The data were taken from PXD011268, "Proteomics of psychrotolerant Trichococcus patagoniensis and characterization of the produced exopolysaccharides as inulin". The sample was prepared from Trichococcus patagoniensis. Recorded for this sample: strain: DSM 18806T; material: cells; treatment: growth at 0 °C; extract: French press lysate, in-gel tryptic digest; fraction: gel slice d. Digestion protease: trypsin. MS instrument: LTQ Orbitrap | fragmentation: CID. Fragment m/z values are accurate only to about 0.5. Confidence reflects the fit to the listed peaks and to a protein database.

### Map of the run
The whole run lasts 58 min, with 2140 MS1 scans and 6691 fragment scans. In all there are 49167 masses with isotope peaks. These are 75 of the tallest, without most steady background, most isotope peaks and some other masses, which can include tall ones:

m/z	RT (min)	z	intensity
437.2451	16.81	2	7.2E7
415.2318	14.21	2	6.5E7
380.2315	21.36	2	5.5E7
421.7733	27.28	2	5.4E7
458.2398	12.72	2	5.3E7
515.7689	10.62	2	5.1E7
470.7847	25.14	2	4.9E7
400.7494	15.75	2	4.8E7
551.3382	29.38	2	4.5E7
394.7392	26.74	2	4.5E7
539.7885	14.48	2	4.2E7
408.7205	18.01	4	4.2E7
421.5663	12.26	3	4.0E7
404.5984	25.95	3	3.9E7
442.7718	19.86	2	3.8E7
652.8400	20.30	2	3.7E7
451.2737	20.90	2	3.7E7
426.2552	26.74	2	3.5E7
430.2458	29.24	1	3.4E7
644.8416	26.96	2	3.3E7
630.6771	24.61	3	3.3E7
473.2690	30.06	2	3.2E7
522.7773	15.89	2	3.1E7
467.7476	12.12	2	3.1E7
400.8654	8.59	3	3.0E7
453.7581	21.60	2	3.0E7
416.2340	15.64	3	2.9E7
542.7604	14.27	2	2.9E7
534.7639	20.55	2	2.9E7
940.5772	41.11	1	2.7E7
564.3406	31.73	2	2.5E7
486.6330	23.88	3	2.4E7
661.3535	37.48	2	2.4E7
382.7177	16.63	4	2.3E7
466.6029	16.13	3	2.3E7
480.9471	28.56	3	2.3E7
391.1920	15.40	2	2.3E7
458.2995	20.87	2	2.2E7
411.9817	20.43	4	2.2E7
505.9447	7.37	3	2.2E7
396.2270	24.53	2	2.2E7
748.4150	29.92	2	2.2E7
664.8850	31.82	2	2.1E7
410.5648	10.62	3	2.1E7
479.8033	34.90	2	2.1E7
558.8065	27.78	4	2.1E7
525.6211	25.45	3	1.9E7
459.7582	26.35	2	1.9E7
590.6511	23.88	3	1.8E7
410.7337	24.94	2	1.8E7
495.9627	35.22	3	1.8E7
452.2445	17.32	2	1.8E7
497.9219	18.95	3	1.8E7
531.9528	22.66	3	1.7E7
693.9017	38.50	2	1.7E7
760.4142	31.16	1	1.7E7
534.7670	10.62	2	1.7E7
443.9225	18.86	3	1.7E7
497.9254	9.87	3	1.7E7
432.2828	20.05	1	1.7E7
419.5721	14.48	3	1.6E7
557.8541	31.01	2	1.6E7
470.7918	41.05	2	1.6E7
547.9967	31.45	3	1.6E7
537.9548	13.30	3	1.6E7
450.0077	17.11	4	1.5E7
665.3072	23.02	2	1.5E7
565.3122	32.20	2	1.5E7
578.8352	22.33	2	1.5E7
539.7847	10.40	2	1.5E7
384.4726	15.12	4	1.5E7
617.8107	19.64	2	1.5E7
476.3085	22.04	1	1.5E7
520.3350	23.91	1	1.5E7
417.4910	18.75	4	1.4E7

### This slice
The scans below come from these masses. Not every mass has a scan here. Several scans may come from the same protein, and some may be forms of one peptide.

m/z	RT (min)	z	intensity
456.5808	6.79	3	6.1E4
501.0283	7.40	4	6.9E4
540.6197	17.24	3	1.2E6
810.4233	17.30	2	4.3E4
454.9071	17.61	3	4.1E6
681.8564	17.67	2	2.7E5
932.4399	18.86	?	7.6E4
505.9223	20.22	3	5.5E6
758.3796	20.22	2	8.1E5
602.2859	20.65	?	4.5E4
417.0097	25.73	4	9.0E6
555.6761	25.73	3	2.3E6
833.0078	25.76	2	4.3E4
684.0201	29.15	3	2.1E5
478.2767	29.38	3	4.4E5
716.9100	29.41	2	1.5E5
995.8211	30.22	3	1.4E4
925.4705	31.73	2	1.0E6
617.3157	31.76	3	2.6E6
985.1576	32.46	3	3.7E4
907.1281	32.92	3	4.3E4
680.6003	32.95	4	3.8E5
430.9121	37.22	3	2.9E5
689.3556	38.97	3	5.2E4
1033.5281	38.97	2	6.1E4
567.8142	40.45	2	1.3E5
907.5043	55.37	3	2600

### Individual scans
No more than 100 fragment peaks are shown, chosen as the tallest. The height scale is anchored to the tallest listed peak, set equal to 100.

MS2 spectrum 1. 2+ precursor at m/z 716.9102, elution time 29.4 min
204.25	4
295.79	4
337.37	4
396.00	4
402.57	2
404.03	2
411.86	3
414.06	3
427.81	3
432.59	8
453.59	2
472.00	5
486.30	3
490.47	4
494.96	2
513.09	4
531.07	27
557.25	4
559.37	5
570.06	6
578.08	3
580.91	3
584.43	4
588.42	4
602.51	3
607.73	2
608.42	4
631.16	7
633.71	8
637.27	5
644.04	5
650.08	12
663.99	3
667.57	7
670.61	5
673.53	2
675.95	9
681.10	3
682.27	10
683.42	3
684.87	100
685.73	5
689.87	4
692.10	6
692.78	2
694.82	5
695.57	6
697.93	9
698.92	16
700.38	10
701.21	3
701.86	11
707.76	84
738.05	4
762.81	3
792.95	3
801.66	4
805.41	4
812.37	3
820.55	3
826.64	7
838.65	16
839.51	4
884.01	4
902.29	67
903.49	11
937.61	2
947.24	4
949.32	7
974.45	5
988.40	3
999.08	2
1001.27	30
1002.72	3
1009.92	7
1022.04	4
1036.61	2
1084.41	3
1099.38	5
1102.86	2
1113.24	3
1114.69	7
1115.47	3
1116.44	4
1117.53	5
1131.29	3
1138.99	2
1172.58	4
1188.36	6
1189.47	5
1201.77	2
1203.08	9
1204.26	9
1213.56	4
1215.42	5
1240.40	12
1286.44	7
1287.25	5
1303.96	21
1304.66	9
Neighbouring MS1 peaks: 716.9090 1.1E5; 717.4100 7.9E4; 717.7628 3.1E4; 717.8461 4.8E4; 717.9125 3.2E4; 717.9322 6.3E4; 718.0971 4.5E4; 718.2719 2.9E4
Interpretation: KTSDVPIIM(ox)LTAK
Estimated confidence: 99%
Fragment assignments: a4 (404.03), b5-H2O (513.09), b5 (531.07), y6 (692.10), precursor-H2O^2+ (707.76), y7 (805.41), y8 (902.29), b9 or y9 (1001.27), y10-NH3 (1099.38), y10 (1116.44), b11 (1215.42), y12 (1304.66)

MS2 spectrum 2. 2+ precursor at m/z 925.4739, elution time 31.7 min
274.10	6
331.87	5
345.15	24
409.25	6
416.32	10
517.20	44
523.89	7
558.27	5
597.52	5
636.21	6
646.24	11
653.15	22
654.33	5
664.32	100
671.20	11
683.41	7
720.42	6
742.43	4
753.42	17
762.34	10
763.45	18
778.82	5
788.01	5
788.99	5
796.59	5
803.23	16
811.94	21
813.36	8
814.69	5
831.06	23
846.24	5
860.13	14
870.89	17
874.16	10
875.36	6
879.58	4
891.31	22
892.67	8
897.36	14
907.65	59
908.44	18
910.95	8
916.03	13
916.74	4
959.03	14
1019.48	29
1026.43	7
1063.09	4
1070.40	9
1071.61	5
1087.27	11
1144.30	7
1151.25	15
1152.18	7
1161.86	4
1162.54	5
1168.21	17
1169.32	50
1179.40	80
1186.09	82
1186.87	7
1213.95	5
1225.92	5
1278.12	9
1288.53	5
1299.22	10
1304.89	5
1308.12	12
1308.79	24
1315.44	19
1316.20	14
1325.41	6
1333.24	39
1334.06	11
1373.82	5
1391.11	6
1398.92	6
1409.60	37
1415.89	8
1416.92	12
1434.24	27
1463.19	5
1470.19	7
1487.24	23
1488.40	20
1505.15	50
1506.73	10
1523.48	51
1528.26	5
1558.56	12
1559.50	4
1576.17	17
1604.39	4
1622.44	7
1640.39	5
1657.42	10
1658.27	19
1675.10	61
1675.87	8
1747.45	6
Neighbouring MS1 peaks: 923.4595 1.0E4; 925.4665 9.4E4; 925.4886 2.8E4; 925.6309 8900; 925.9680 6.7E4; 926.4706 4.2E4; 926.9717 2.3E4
Interpretation: INVNTEC(cam)QQVFTAAVR
Estimated confidence: 99%
Fragment assignments: y2 (274.10), y3 (345.15), y4 (416.32), y5 (517.20), b6-H2O (653.15), y6 (664.32), b6 (671.20), y13^2+ (762.34), y7 (763.45), a7 (803.23), y14^2+ (811.94), b7-H2O (813.36), b7 (831.06), y8 (891.31), y9 (1019.48), b9-NH3 (1070.40), b9 (1087.27), y10-NH3 (1162.54), b10-NH3 (1169.32), y10 (1179.40), b11-H2O (1315.44), b11 (1333.24), b11 M+1 (1334.06), y12 (1409.60), y13 (1523.48), b14-H2O (1558.56)

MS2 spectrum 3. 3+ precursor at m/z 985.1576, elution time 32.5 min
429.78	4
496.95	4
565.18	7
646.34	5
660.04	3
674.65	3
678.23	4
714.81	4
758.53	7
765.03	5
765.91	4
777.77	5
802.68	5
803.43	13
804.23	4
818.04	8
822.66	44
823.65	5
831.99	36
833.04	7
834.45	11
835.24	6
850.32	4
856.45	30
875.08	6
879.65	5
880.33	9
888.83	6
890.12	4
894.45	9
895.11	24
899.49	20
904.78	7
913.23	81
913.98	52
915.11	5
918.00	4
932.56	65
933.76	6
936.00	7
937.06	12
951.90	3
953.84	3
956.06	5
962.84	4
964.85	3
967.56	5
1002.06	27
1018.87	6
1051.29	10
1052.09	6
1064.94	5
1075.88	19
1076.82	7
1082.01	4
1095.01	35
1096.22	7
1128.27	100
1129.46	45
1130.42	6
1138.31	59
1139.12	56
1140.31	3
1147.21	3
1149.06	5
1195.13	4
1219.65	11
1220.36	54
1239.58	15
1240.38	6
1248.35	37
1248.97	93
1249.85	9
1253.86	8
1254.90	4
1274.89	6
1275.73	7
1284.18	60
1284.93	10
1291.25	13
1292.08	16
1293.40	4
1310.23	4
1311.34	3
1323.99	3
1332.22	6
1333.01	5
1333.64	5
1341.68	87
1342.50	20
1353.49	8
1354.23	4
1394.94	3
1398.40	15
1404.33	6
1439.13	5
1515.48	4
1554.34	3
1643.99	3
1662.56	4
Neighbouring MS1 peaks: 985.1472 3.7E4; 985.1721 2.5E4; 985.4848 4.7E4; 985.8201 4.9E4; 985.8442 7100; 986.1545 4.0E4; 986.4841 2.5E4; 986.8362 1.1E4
Interpretation: SAIDAGYSSVMIDKSHYPIDENIAQTK
Estimated confidence: 99%
Fragment assignments: b7 (678.23), y13^2+ (758.53), y7 (803.43), y7 M+1 (804.23), y14^2+ (822.66), b16^2+ (831.99), b9-H2O (834.45), y23^3+ (856.45), y15^2+ (880.33), y24^3+ (895.11), b17^2+ (913.23), y25^3+ (932.56), y17^2+ (1002.06), y18^2+ (1051.29), b20^2+ (1075.88), y19^2+ (1095.01), y10 (1128.27), y10 M+1 (1129.46), y20^2+ (1138.31), y21^2+ (1220.36), y22-H2O^2+ (1239.58), y22^2+ (1248.97), b23^2+ (1253.86), y23^2+ (1284.18), y24^2+ (1341.68), y25^2+ (1398.40), b26^2+ (1404.33)

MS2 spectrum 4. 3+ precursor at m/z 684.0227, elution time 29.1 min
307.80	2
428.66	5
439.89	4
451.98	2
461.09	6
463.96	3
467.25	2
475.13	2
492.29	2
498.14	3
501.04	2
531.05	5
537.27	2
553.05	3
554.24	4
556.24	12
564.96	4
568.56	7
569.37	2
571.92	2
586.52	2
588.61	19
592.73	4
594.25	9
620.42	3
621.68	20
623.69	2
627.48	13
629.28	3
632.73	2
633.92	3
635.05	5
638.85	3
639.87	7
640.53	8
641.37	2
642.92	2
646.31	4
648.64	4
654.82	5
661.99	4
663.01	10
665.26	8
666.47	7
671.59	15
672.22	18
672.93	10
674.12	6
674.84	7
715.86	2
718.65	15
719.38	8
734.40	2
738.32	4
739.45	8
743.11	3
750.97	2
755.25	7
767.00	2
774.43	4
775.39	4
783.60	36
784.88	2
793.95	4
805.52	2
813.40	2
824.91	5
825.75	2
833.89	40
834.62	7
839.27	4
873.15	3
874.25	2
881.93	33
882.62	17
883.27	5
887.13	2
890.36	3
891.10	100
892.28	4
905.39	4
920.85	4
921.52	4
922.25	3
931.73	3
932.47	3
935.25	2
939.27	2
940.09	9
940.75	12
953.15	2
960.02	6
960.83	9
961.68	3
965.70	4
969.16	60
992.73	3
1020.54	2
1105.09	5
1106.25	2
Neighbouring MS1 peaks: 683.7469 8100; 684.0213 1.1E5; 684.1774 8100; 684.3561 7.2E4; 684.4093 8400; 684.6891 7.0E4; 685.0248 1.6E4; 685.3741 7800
Interpretation: INVNTECQQVFTAAVREK
Estimated confidence: 40%
Fragment assignments: b10-H2O^2+ (556.24), y8 (921.52), y17^2+ (969.16), y9 (1020.54)

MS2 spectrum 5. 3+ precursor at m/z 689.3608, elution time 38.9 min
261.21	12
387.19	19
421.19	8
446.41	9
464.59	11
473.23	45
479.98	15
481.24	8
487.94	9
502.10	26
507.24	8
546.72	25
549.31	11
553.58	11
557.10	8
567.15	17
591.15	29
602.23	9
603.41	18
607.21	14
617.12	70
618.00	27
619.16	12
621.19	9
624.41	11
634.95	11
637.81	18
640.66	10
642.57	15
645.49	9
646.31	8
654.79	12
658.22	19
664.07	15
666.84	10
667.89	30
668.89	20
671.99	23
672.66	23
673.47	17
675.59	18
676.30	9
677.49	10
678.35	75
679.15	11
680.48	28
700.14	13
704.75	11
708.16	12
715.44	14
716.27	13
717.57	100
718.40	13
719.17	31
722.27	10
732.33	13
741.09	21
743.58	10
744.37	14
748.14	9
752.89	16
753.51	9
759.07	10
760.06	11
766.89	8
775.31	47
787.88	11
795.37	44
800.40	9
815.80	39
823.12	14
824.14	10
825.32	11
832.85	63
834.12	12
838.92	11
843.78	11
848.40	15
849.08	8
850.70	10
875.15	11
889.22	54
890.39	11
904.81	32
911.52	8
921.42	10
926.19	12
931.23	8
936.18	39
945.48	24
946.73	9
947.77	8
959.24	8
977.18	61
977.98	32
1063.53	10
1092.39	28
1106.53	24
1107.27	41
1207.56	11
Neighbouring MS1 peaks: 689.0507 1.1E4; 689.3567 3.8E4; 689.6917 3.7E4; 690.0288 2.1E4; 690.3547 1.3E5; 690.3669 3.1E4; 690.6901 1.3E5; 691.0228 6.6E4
Interpretation: EGVYLGLTGPTYETPAEIR
Estimated confidence: 90%
Fragment assignments: a4 (421.19), y12^2+ (667.89), b7 (732.33), y14^2+ (752.89), b16^2+ (825.32)

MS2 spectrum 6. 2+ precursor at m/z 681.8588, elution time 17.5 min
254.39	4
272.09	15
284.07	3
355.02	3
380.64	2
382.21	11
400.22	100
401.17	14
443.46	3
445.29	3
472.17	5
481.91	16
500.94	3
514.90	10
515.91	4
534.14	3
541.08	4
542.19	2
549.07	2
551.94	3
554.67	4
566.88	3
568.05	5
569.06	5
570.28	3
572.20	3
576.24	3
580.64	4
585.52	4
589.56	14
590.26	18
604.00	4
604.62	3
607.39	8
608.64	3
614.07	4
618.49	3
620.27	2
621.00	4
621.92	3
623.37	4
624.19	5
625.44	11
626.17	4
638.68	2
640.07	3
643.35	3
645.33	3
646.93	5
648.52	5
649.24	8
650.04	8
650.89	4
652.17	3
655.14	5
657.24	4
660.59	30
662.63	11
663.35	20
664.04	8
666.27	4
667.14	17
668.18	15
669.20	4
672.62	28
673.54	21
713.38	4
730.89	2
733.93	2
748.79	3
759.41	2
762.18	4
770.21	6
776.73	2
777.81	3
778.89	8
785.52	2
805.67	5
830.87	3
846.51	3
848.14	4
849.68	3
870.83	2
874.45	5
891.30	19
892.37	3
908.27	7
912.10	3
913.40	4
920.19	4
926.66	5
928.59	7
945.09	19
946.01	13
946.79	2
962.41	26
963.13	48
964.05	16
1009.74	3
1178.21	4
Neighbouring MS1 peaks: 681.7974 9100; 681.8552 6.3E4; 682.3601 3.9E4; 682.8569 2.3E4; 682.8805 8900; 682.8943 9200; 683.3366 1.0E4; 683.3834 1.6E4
Interpretation: LATDANVYDPRK
Estimated confidence: 99%
Fragment assignments: y3-H2O (382.21), y3 (400.22), b5 (472.17), y8^2+ (481.91), b6-NH3 (569.06), y10^2+ (589.56), y11^2+ (625.44), b7-H2O (667.14), precursor-H2O^2+ (672.62), y7 (891.30), y7 M+1 (892.37), y8 (962.41), b9 (963.13), b9 M+1 (964.05)

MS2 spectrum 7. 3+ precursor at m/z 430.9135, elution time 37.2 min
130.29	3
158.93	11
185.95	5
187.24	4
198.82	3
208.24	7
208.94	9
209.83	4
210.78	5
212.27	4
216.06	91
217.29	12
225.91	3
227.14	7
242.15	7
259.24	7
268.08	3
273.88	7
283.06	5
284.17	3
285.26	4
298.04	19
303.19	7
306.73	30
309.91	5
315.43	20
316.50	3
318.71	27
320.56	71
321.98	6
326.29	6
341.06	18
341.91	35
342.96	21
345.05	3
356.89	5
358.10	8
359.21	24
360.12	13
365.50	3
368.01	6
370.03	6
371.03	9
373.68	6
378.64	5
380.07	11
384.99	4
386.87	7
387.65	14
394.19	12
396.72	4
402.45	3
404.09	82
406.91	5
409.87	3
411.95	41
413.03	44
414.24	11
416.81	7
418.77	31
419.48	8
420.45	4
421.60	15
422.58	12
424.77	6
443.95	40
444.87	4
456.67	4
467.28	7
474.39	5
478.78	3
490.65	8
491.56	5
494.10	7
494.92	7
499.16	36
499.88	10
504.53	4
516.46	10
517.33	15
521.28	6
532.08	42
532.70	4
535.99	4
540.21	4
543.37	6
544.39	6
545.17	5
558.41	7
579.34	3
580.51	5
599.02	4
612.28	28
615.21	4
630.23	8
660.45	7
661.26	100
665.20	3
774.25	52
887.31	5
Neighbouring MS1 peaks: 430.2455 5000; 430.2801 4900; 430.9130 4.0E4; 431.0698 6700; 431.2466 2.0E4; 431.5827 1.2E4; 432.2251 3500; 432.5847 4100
Interpretation: RFDIELLTQR
Estimated confidence: 99%
Fragment assignments: y2 (303.19), y5-H2O^2+ (306.73), y5^2+ (315.43), y6^2+ (380.07), b6^2+ (387.65), y3 (404.09), b7^2+ (443.95), y4 (517.33), b4 (532.08), y5-H2O (612.28), y5 (630.23), b5 (661.26), b6 (774.25), b7 (887.31)

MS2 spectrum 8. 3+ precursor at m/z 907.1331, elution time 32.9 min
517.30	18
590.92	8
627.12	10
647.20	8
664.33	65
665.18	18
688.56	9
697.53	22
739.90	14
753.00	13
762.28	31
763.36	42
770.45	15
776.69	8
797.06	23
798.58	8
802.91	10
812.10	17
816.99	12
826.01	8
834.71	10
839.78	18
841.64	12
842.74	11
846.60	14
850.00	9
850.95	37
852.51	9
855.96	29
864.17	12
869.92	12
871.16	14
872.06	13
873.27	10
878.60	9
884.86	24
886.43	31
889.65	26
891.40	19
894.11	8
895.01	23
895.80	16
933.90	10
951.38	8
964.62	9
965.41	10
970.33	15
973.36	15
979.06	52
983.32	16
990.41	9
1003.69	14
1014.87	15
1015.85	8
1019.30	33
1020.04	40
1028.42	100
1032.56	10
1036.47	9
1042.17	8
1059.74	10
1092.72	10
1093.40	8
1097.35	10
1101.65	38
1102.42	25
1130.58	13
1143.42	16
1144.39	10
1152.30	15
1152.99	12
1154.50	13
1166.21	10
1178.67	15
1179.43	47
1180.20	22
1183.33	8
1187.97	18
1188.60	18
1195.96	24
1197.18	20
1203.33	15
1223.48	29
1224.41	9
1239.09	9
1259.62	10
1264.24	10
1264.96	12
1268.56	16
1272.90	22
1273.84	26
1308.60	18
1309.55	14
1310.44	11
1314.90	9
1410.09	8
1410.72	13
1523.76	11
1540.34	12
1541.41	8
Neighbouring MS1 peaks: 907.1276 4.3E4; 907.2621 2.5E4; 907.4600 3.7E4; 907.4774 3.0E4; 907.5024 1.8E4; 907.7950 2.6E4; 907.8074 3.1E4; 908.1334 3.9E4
Compared with scan 2, the neutral mass is about 869.44 Da heavier. Shared peaks include scan 2's y6, y7, y8, y9, y10, y13, y13^2+ and y14^2+.
Interpretation: AIEFGHSKINVNTEC(cam)QQVFTAAVR
Estimated confidence: 99%
Fragment assignments: y5 (517.30), y6 (664.33), y6 M+1 (665.18), y13^2+ (762.28), y7 (763.36), y14^2+ (812.10), b15^2+ (850.95), y8 (891.40), b9-H2O (965.41), b17^2+ (979.06), b9 (983.32), y9 (1019.30), b18^2+ (1028.42), b10 (1097.35), y19^2+ (1101.65), y10 (1179.43), b21^2+ (1187.97), b22^2+ (1223.48), y11 (1308.60), y11 M+1 (1309.55), y13 (1523.76)

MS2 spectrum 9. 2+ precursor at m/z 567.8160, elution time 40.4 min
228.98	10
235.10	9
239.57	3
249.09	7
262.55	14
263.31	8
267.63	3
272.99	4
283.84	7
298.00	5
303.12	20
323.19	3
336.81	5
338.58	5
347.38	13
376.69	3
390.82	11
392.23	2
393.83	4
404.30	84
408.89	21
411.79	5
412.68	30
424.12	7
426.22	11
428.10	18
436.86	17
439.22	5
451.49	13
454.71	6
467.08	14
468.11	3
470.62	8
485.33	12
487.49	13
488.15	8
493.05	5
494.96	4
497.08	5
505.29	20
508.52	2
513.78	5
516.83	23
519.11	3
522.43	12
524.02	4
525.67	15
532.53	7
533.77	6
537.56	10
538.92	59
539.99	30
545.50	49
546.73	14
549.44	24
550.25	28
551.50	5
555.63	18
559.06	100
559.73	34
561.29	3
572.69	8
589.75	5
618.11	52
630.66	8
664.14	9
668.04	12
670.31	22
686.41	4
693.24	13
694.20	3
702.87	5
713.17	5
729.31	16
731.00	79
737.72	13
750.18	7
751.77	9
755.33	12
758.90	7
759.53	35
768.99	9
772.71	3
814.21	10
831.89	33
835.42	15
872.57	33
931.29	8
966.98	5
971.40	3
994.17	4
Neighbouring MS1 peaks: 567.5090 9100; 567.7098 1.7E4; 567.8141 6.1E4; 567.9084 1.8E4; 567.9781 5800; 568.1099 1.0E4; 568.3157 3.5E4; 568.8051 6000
Compared with scan 7, the neutral mass is about 156.10 Da lighter. Recurring here: that scan's y2 and y3. Moved by the same mass: that scan's b5 to 505.29 (b4 here), b6 to 618.11 (b5 here).
Interpretation: FDIELLTQR
Estimated confidence: 98%
Fragment assignments: a2 (235.10), y2 (303.12), y3 (404.30), y7^2+ (436.86), b4 (505.29), precursor-H2O^2+ (559.06), precursor-NH3^2+ (559.73), b5 (618.11), y6 (759.53), y7 (872.57)

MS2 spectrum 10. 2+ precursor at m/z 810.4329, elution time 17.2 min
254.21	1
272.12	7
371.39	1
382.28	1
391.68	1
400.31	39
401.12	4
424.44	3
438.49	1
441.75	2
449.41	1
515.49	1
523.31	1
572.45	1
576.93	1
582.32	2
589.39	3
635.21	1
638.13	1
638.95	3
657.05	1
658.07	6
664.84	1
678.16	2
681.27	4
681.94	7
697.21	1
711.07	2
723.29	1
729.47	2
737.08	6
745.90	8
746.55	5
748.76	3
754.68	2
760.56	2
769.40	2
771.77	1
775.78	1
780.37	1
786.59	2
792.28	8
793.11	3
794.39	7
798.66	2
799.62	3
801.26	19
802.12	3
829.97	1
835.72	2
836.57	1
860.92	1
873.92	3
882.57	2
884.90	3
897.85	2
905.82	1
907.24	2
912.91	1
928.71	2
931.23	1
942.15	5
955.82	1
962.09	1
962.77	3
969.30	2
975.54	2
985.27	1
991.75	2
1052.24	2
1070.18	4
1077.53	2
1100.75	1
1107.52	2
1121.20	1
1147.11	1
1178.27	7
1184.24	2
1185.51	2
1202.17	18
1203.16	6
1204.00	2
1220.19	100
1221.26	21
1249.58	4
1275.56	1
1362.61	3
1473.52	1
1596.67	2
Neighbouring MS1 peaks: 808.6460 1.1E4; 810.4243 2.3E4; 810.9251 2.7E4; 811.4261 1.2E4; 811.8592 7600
Interpretation: EKLATDANVYDPRK
Estimated confidence: 99%
Fragment assignments: y3 (400.31), y3 M+1 (401.12), b6 (658.07), y5 (678.16), y12^2+ (681.94), y13^2+ (745.90), precursor-H2O^2+ (801.26), b9 (942.15), y10 (1178.27), b11-H2O (1202.17), b11-H2O M+1 (1203.16), b11 (1220.19), b11 M+1 (1221.26), y11 (1249.58), y12 (1362.61)

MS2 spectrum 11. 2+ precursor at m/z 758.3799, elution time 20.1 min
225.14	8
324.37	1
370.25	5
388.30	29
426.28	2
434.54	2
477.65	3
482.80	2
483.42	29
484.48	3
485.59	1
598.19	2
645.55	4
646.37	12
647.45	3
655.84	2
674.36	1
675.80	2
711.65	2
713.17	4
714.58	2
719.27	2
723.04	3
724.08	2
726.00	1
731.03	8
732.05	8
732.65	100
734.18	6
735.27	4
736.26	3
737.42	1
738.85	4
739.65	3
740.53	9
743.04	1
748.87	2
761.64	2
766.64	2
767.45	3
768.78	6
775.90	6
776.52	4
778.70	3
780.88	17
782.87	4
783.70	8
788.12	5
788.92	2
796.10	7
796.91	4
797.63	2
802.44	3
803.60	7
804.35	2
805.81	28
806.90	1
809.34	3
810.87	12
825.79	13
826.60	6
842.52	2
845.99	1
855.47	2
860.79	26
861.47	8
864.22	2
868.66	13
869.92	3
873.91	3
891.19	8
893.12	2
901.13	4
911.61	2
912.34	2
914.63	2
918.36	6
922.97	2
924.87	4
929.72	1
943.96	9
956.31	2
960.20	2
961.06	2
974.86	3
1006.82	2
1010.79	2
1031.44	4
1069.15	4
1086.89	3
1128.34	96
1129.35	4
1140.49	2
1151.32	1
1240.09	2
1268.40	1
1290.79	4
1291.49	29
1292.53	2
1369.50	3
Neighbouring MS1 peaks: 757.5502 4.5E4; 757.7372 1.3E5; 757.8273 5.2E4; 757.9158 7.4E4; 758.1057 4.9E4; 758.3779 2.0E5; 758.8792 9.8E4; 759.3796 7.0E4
Interpretation: SHYPIDENIAQTK
Estimated confidence: 99%
Fragment assignments: b2 (225.14), b3-H2O (370.25), b3 (388.30), y11^2+ (646.37), b6 (713.17), y7 (803.60), y8 (918.36), y9 (1031.44), y10 (1128.34), y10 M+1 (1129.35), y11 (1291.49), y11 M+1 (1292.53), b12 (1369.50)

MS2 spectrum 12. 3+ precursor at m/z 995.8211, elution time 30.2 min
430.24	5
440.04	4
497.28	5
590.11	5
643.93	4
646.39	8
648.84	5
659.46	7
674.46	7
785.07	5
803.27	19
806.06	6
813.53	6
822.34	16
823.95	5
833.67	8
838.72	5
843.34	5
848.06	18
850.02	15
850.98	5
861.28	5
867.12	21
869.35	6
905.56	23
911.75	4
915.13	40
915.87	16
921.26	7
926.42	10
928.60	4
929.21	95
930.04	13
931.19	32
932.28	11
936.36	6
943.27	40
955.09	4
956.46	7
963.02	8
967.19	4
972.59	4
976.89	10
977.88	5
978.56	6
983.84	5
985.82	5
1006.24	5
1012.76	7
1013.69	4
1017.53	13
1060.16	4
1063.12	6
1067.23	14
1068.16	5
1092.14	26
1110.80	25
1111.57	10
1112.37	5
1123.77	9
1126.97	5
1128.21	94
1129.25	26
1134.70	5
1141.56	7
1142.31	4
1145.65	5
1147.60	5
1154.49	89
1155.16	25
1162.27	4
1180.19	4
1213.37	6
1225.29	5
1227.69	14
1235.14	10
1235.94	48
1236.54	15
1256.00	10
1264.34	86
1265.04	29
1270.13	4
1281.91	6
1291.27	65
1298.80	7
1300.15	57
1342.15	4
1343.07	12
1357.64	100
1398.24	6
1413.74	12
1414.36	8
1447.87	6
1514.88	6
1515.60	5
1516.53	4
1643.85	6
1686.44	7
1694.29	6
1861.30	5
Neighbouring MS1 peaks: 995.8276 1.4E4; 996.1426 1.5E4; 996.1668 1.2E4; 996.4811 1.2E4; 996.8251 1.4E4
Compared with scan 3, the neutral mass is about 31.99 Da heavier. Recurring here: scan 3's y7, y10 and y14^2+. Moved by the same mass, divided by the ion's charge: scan 3's b16^2+ to 848.06, b17^2+ to 929.21, b20^2+ to 1092.14, y18^2+ to 1067.23, y19^2+ to 1110.80.
Interpretation: SAIDAGYSSVM(diox)IDKSHYPIDENIAQTK
Estimated confidence: 90%
Fragment assignments: y7-H2O (785.07), y7 (803.27), y14^2+ (822.34), b16^2+ (848.06), y23^3+ (867.12), y24^3+ (905.56), b17^2+ (929.21), y16^2+ (936.36), y25^3+ (943.27), y17^2+ (1017.53), y18^2+ (1067.23), b20^2+ (1092.14), y19^2+ (1110.80), y10 (1128.21), y10 M+1 (1129.25), y20^2+ (1154.49), b22^2+ (1213.37), y21^2+ (1235.94), y22-NH3^2+ or y22-H2O^2+ (1256.00), y22^2+ (1264.34), y11 (1291.27), y23^2+ (1300.15), b13 (1342.15), y24^2+ (1357.64), y25^2+ (1413.74), y13 (1515.60), y13 M+1 (1516.53)

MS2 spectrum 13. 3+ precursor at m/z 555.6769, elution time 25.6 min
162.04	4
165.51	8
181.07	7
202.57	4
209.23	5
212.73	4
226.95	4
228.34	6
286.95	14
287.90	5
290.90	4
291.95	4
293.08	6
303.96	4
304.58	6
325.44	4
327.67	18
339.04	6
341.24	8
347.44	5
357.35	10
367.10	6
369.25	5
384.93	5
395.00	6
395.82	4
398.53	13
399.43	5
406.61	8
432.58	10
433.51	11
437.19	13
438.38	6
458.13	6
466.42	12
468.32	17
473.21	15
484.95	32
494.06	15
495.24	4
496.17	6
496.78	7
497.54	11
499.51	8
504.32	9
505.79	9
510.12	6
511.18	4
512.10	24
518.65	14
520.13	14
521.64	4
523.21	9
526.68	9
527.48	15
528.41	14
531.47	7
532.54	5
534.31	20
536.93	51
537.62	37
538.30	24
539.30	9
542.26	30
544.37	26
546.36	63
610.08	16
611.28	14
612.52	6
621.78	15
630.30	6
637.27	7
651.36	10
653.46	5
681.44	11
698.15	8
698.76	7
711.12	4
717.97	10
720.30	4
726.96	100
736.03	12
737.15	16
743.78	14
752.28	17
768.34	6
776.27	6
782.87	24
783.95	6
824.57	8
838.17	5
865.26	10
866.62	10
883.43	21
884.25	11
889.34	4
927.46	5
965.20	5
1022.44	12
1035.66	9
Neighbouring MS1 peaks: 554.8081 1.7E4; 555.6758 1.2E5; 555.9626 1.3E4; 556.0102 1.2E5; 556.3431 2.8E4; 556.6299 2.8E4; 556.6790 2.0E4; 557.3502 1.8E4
Interpretation: VIGPGKEAIVAVVKER
Estimated confidence: 99%
Fragment assignments: b4 (367.10), b9^2+ (433.51), y14^3+ (484.95), b11^2+ (518.65), y4 (531.47), b6-H2O (534.31), y11^2+ (621.78), y5 (630.30), b7 or b14^2+ (681.44), y14^2+ (726.96), b15-H2O^2+ (737.15), b8 (752.28), b11 (1035.66)

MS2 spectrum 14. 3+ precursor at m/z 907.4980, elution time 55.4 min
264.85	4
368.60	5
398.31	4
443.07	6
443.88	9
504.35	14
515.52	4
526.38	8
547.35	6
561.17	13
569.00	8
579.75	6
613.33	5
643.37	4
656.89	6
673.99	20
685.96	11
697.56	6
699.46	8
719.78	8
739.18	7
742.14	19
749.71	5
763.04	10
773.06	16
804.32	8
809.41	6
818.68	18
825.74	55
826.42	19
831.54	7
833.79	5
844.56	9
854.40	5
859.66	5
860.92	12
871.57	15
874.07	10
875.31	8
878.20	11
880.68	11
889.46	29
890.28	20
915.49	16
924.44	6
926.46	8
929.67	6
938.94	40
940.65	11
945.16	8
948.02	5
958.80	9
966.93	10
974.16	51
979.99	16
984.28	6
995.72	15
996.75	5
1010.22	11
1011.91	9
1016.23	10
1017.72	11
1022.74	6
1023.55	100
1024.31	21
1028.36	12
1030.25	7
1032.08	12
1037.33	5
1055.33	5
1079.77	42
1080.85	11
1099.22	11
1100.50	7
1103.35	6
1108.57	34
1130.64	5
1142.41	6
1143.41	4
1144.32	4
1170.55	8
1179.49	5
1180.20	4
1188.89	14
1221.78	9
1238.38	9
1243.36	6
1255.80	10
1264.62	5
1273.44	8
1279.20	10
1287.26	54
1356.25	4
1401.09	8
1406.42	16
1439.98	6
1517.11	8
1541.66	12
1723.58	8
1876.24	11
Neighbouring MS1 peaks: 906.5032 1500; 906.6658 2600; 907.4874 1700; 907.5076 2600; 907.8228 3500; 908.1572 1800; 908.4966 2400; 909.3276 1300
Interpretation: LLPIGYFGSSTGAAAALQSAAVLGDEIK
Estimated confidence: 99%
Fragment assignments: y5 (561.17), y6 (673.99), y15-H2O^2+ (719.78), b16^2+ (739.18), y7 (773.06), b7 (804.32), y9 (915.49), b20^2+ (938.94), y21^2+ (958.80), b21^2+ (974.16), y10-H2O (984.28), y24^2+ (1142.41), y12 (1243.36), b13 (1264.62), b27^2+ (1287.26), b15 (1406.42)

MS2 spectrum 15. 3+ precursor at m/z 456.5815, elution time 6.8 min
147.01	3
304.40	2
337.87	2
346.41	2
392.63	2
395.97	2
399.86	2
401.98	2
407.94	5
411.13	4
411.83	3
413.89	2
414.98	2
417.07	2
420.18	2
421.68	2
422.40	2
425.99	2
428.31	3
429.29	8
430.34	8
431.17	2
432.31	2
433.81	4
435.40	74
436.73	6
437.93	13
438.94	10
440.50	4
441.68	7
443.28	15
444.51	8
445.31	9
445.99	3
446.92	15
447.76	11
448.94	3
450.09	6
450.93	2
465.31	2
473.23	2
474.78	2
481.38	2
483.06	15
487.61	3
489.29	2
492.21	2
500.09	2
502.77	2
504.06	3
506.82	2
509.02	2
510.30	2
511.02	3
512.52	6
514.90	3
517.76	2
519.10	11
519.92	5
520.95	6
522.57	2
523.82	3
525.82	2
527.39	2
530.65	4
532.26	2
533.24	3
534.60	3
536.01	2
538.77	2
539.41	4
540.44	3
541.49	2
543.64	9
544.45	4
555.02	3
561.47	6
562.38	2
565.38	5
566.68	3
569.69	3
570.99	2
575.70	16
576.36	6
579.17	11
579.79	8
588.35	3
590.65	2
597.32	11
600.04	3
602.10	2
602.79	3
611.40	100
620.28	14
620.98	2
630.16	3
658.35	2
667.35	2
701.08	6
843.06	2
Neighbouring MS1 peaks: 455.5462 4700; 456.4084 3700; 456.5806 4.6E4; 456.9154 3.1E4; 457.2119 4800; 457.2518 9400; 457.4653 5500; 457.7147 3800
Interpretation: GGRPDM(ox)AKAHLAK
Estimated confidence: 99%
Fragment assignments: y12^3+ (437.93), y8^2+ (443.28), b5 (483.06), b10^2+ (519.10), y5 (539.41), b11^2+ (575.70), b12^2+ (611.40)

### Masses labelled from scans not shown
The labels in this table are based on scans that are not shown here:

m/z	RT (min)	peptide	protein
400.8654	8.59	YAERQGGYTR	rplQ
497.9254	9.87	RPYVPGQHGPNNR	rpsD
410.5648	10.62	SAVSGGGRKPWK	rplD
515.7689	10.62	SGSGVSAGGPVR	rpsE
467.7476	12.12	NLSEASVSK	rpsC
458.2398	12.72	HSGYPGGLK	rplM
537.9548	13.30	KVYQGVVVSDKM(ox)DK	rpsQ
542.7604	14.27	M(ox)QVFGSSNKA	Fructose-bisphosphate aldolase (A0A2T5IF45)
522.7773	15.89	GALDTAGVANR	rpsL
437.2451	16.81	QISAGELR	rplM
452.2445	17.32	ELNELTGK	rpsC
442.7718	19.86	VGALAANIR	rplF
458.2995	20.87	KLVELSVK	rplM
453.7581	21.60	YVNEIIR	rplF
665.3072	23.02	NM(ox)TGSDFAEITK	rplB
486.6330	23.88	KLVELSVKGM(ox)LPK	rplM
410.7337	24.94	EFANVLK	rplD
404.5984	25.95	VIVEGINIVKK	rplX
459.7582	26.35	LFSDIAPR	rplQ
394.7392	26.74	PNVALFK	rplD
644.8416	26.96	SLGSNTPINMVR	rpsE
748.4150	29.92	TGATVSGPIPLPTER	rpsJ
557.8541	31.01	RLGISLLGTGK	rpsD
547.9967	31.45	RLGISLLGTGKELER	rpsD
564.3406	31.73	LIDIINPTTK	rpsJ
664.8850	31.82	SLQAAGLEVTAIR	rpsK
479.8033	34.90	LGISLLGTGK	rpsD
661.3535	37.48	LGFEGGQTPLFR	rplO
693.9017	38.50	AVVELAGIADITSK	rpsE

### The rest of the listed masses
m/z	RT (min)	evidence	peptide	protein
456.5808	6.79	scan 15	GGRPDM(ox)AKAHLAK	Dienelactone hydrolase family protein (A0A2T5IMT1)
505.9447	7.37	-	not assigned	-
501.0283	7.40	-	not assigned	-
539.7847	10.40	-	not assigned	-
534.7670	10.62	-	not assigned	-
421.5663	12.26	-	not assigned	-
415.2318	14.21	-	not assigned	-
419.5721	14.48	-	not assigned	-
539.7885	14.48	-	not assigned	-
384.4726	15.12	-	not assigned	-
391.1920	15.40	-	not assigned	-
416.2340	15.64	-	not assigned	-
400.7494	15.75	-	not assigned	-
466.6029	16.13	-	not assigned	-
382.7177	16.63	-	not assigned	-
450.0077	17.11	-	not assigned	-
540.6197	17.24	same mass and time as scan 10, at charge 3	EKLATDANVYDPRK	Fructose-bisphosphate aldolase (A0A2T5IF45)
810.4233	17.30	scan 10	EKLATDANVYDPRK	Fructose-bisphosphate aldolase (A0A2T5IF45)
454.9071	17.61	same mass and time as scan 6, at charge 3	LATDANVYDPRK	Fructose-bisphosphate aldolase (A0A2T5IF45)
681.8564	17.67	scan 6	LATDANVYDPRK	Fructose-bisphosphate aldolase (A0A2T5IF45)
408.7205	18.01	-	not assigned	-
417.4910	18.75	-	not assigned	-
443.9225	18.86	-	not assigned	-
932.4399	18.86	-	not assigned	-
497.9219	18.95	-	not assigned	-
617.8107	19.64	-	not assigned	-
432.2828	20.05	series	probably a PEG-type polymer or detergent, one of a series 44.026 Da apart in neutral mass	-
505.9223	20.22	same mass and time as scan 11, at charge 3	SHYPIDENIAQTK	Fructose-bisphosphate aldolase (A0A2T5IF45)
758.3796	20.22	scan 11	SHYPIDENIAQTK	Fructose-bisphosphate aldolase (A0A2T5IF45)
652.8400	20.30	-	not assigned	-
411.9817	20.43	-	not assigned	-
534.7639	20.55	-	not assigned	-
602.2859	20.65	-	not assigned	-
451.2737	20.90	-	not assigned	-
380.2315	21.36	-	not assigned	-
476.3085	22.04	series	probably a PEG-type polymer or detergent, one of a series 44.026 Da apart in neutral mass	-
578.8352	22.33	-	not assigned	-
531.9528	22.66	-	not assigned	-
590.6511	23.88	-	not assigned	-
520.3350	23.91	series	probably a PEG-type polymer or detergent, one of a series 44.026 Da apart in neutral mass	-
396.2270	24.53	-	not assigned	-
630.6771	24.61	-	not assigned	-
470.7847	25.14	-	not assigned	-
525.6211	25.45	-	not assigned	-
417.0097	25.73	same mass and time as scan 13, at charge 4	VIGPGKEAIVAVVKER	Fructose-bisphosphate aldolase (A0A2T5IF45)
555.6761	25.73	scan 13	VIGPGKEAIVAVVKER	Fructose-bisphosphate aldolase (A0A2T5IF45)
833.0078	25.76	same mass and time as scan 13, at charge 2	VIGPGKEAIVAVVKER	Fructose-bisphosphate aldolase (A0A2T5IF45)
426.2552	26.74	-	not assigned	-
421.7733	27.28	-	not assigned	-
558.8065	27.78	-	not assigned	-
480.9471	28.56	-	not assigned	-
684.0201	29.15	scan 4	INVNTECQQVFTAAVREK (only a guess)	Fructose-bisphosphate aldolase (A0A2T5IF45), if the peptide is right
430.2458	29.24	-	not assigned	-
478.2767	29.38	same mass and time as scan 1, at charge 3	KTSDVPIIM(ox)LTAK	Transcriptional regulatory protein WalR (A0A2T5IF72)
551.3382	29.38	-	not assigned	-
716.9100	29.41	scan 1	KTSDVPIIM(ox)LTAK	Transcriptional regulatory protein WalR (A0A2T5IF72)
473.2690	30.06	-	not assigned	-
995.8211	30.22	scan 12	SAIDAGYSSVM(diox)IDKSHYPIDENIAQTK	Fructose-bisphosphate aldolase (A0A2T5IF45)
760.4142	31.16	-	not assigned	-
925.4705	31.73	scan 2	INVNTEC(cam)QQVFTAAVR	Fructose-bisphosphate aldolase (A0A2T5IF45)
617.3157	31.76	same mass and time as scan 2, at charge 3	INVNTEC(cam)QQVFTAAVR	Fructose-bisphosphate aldolase (A0A2T5IF45)
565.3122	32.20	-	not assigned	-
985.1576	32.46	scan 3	SAIDAGYSSVMIDKSHYPIDENIAQTK	Fructose-bisphosphate aldolase (A0A2T5IF45)
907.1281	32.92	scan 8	AIEFGHSKINVNTEC(cam)QQVFTAAVR	Fructose-bisphosphate aldolase (A0A2T5IF45)
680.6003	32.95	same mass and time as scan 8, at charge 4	AIEFGHSKINVNTEC(cam)QQVFTAAVR	Fructose-bisphosphate aldolase (A0A2T5IF45)
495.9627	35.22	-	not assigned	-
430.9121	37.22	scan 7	RFDIELLTQR	Dienelactone hydrolase family protein (A0A2T5IMT1)
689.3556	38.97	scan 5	EGVYLGLTGPTYETPAEIR	Purine nucleoside phosphorylase (A0A2T5ILJ2)
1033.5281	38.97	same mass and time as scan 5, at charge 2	EGVYLGLTGPTYETPAEIR	Purine nucleoside phosphorylase (A0A2T5ILJ2)
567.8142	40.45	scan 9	FDIELLTQR	Dienelactone hydrolase family protein (A0A2T5IMT1)
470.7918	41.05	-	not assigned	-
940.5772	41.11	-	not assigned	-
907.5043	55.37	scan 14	LLPIGYFGSSTGAAAALQSAAVLGDEIK	Dienelactone hydrolase family protein (A0A2T5IMT1)

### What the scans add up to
- Scans 2, 3, 6, 8, 10, 11, 12 and 13: 7 peptides of Fructose-bisphosphate aldolase (C8U37_11733, A0A2T5IF45). These scans cover residues 96-122 and 222-275 of its 285 residues. Scan 4 may belong here too.
- Scans 7, 9, 14 and 15: 4 peptides of Dienelactone hydrolase family protein (C8U37_1053, A0A2T5IMT1). These scans cover residues 77-86, 102-129 and 135-147 of its 214 residues.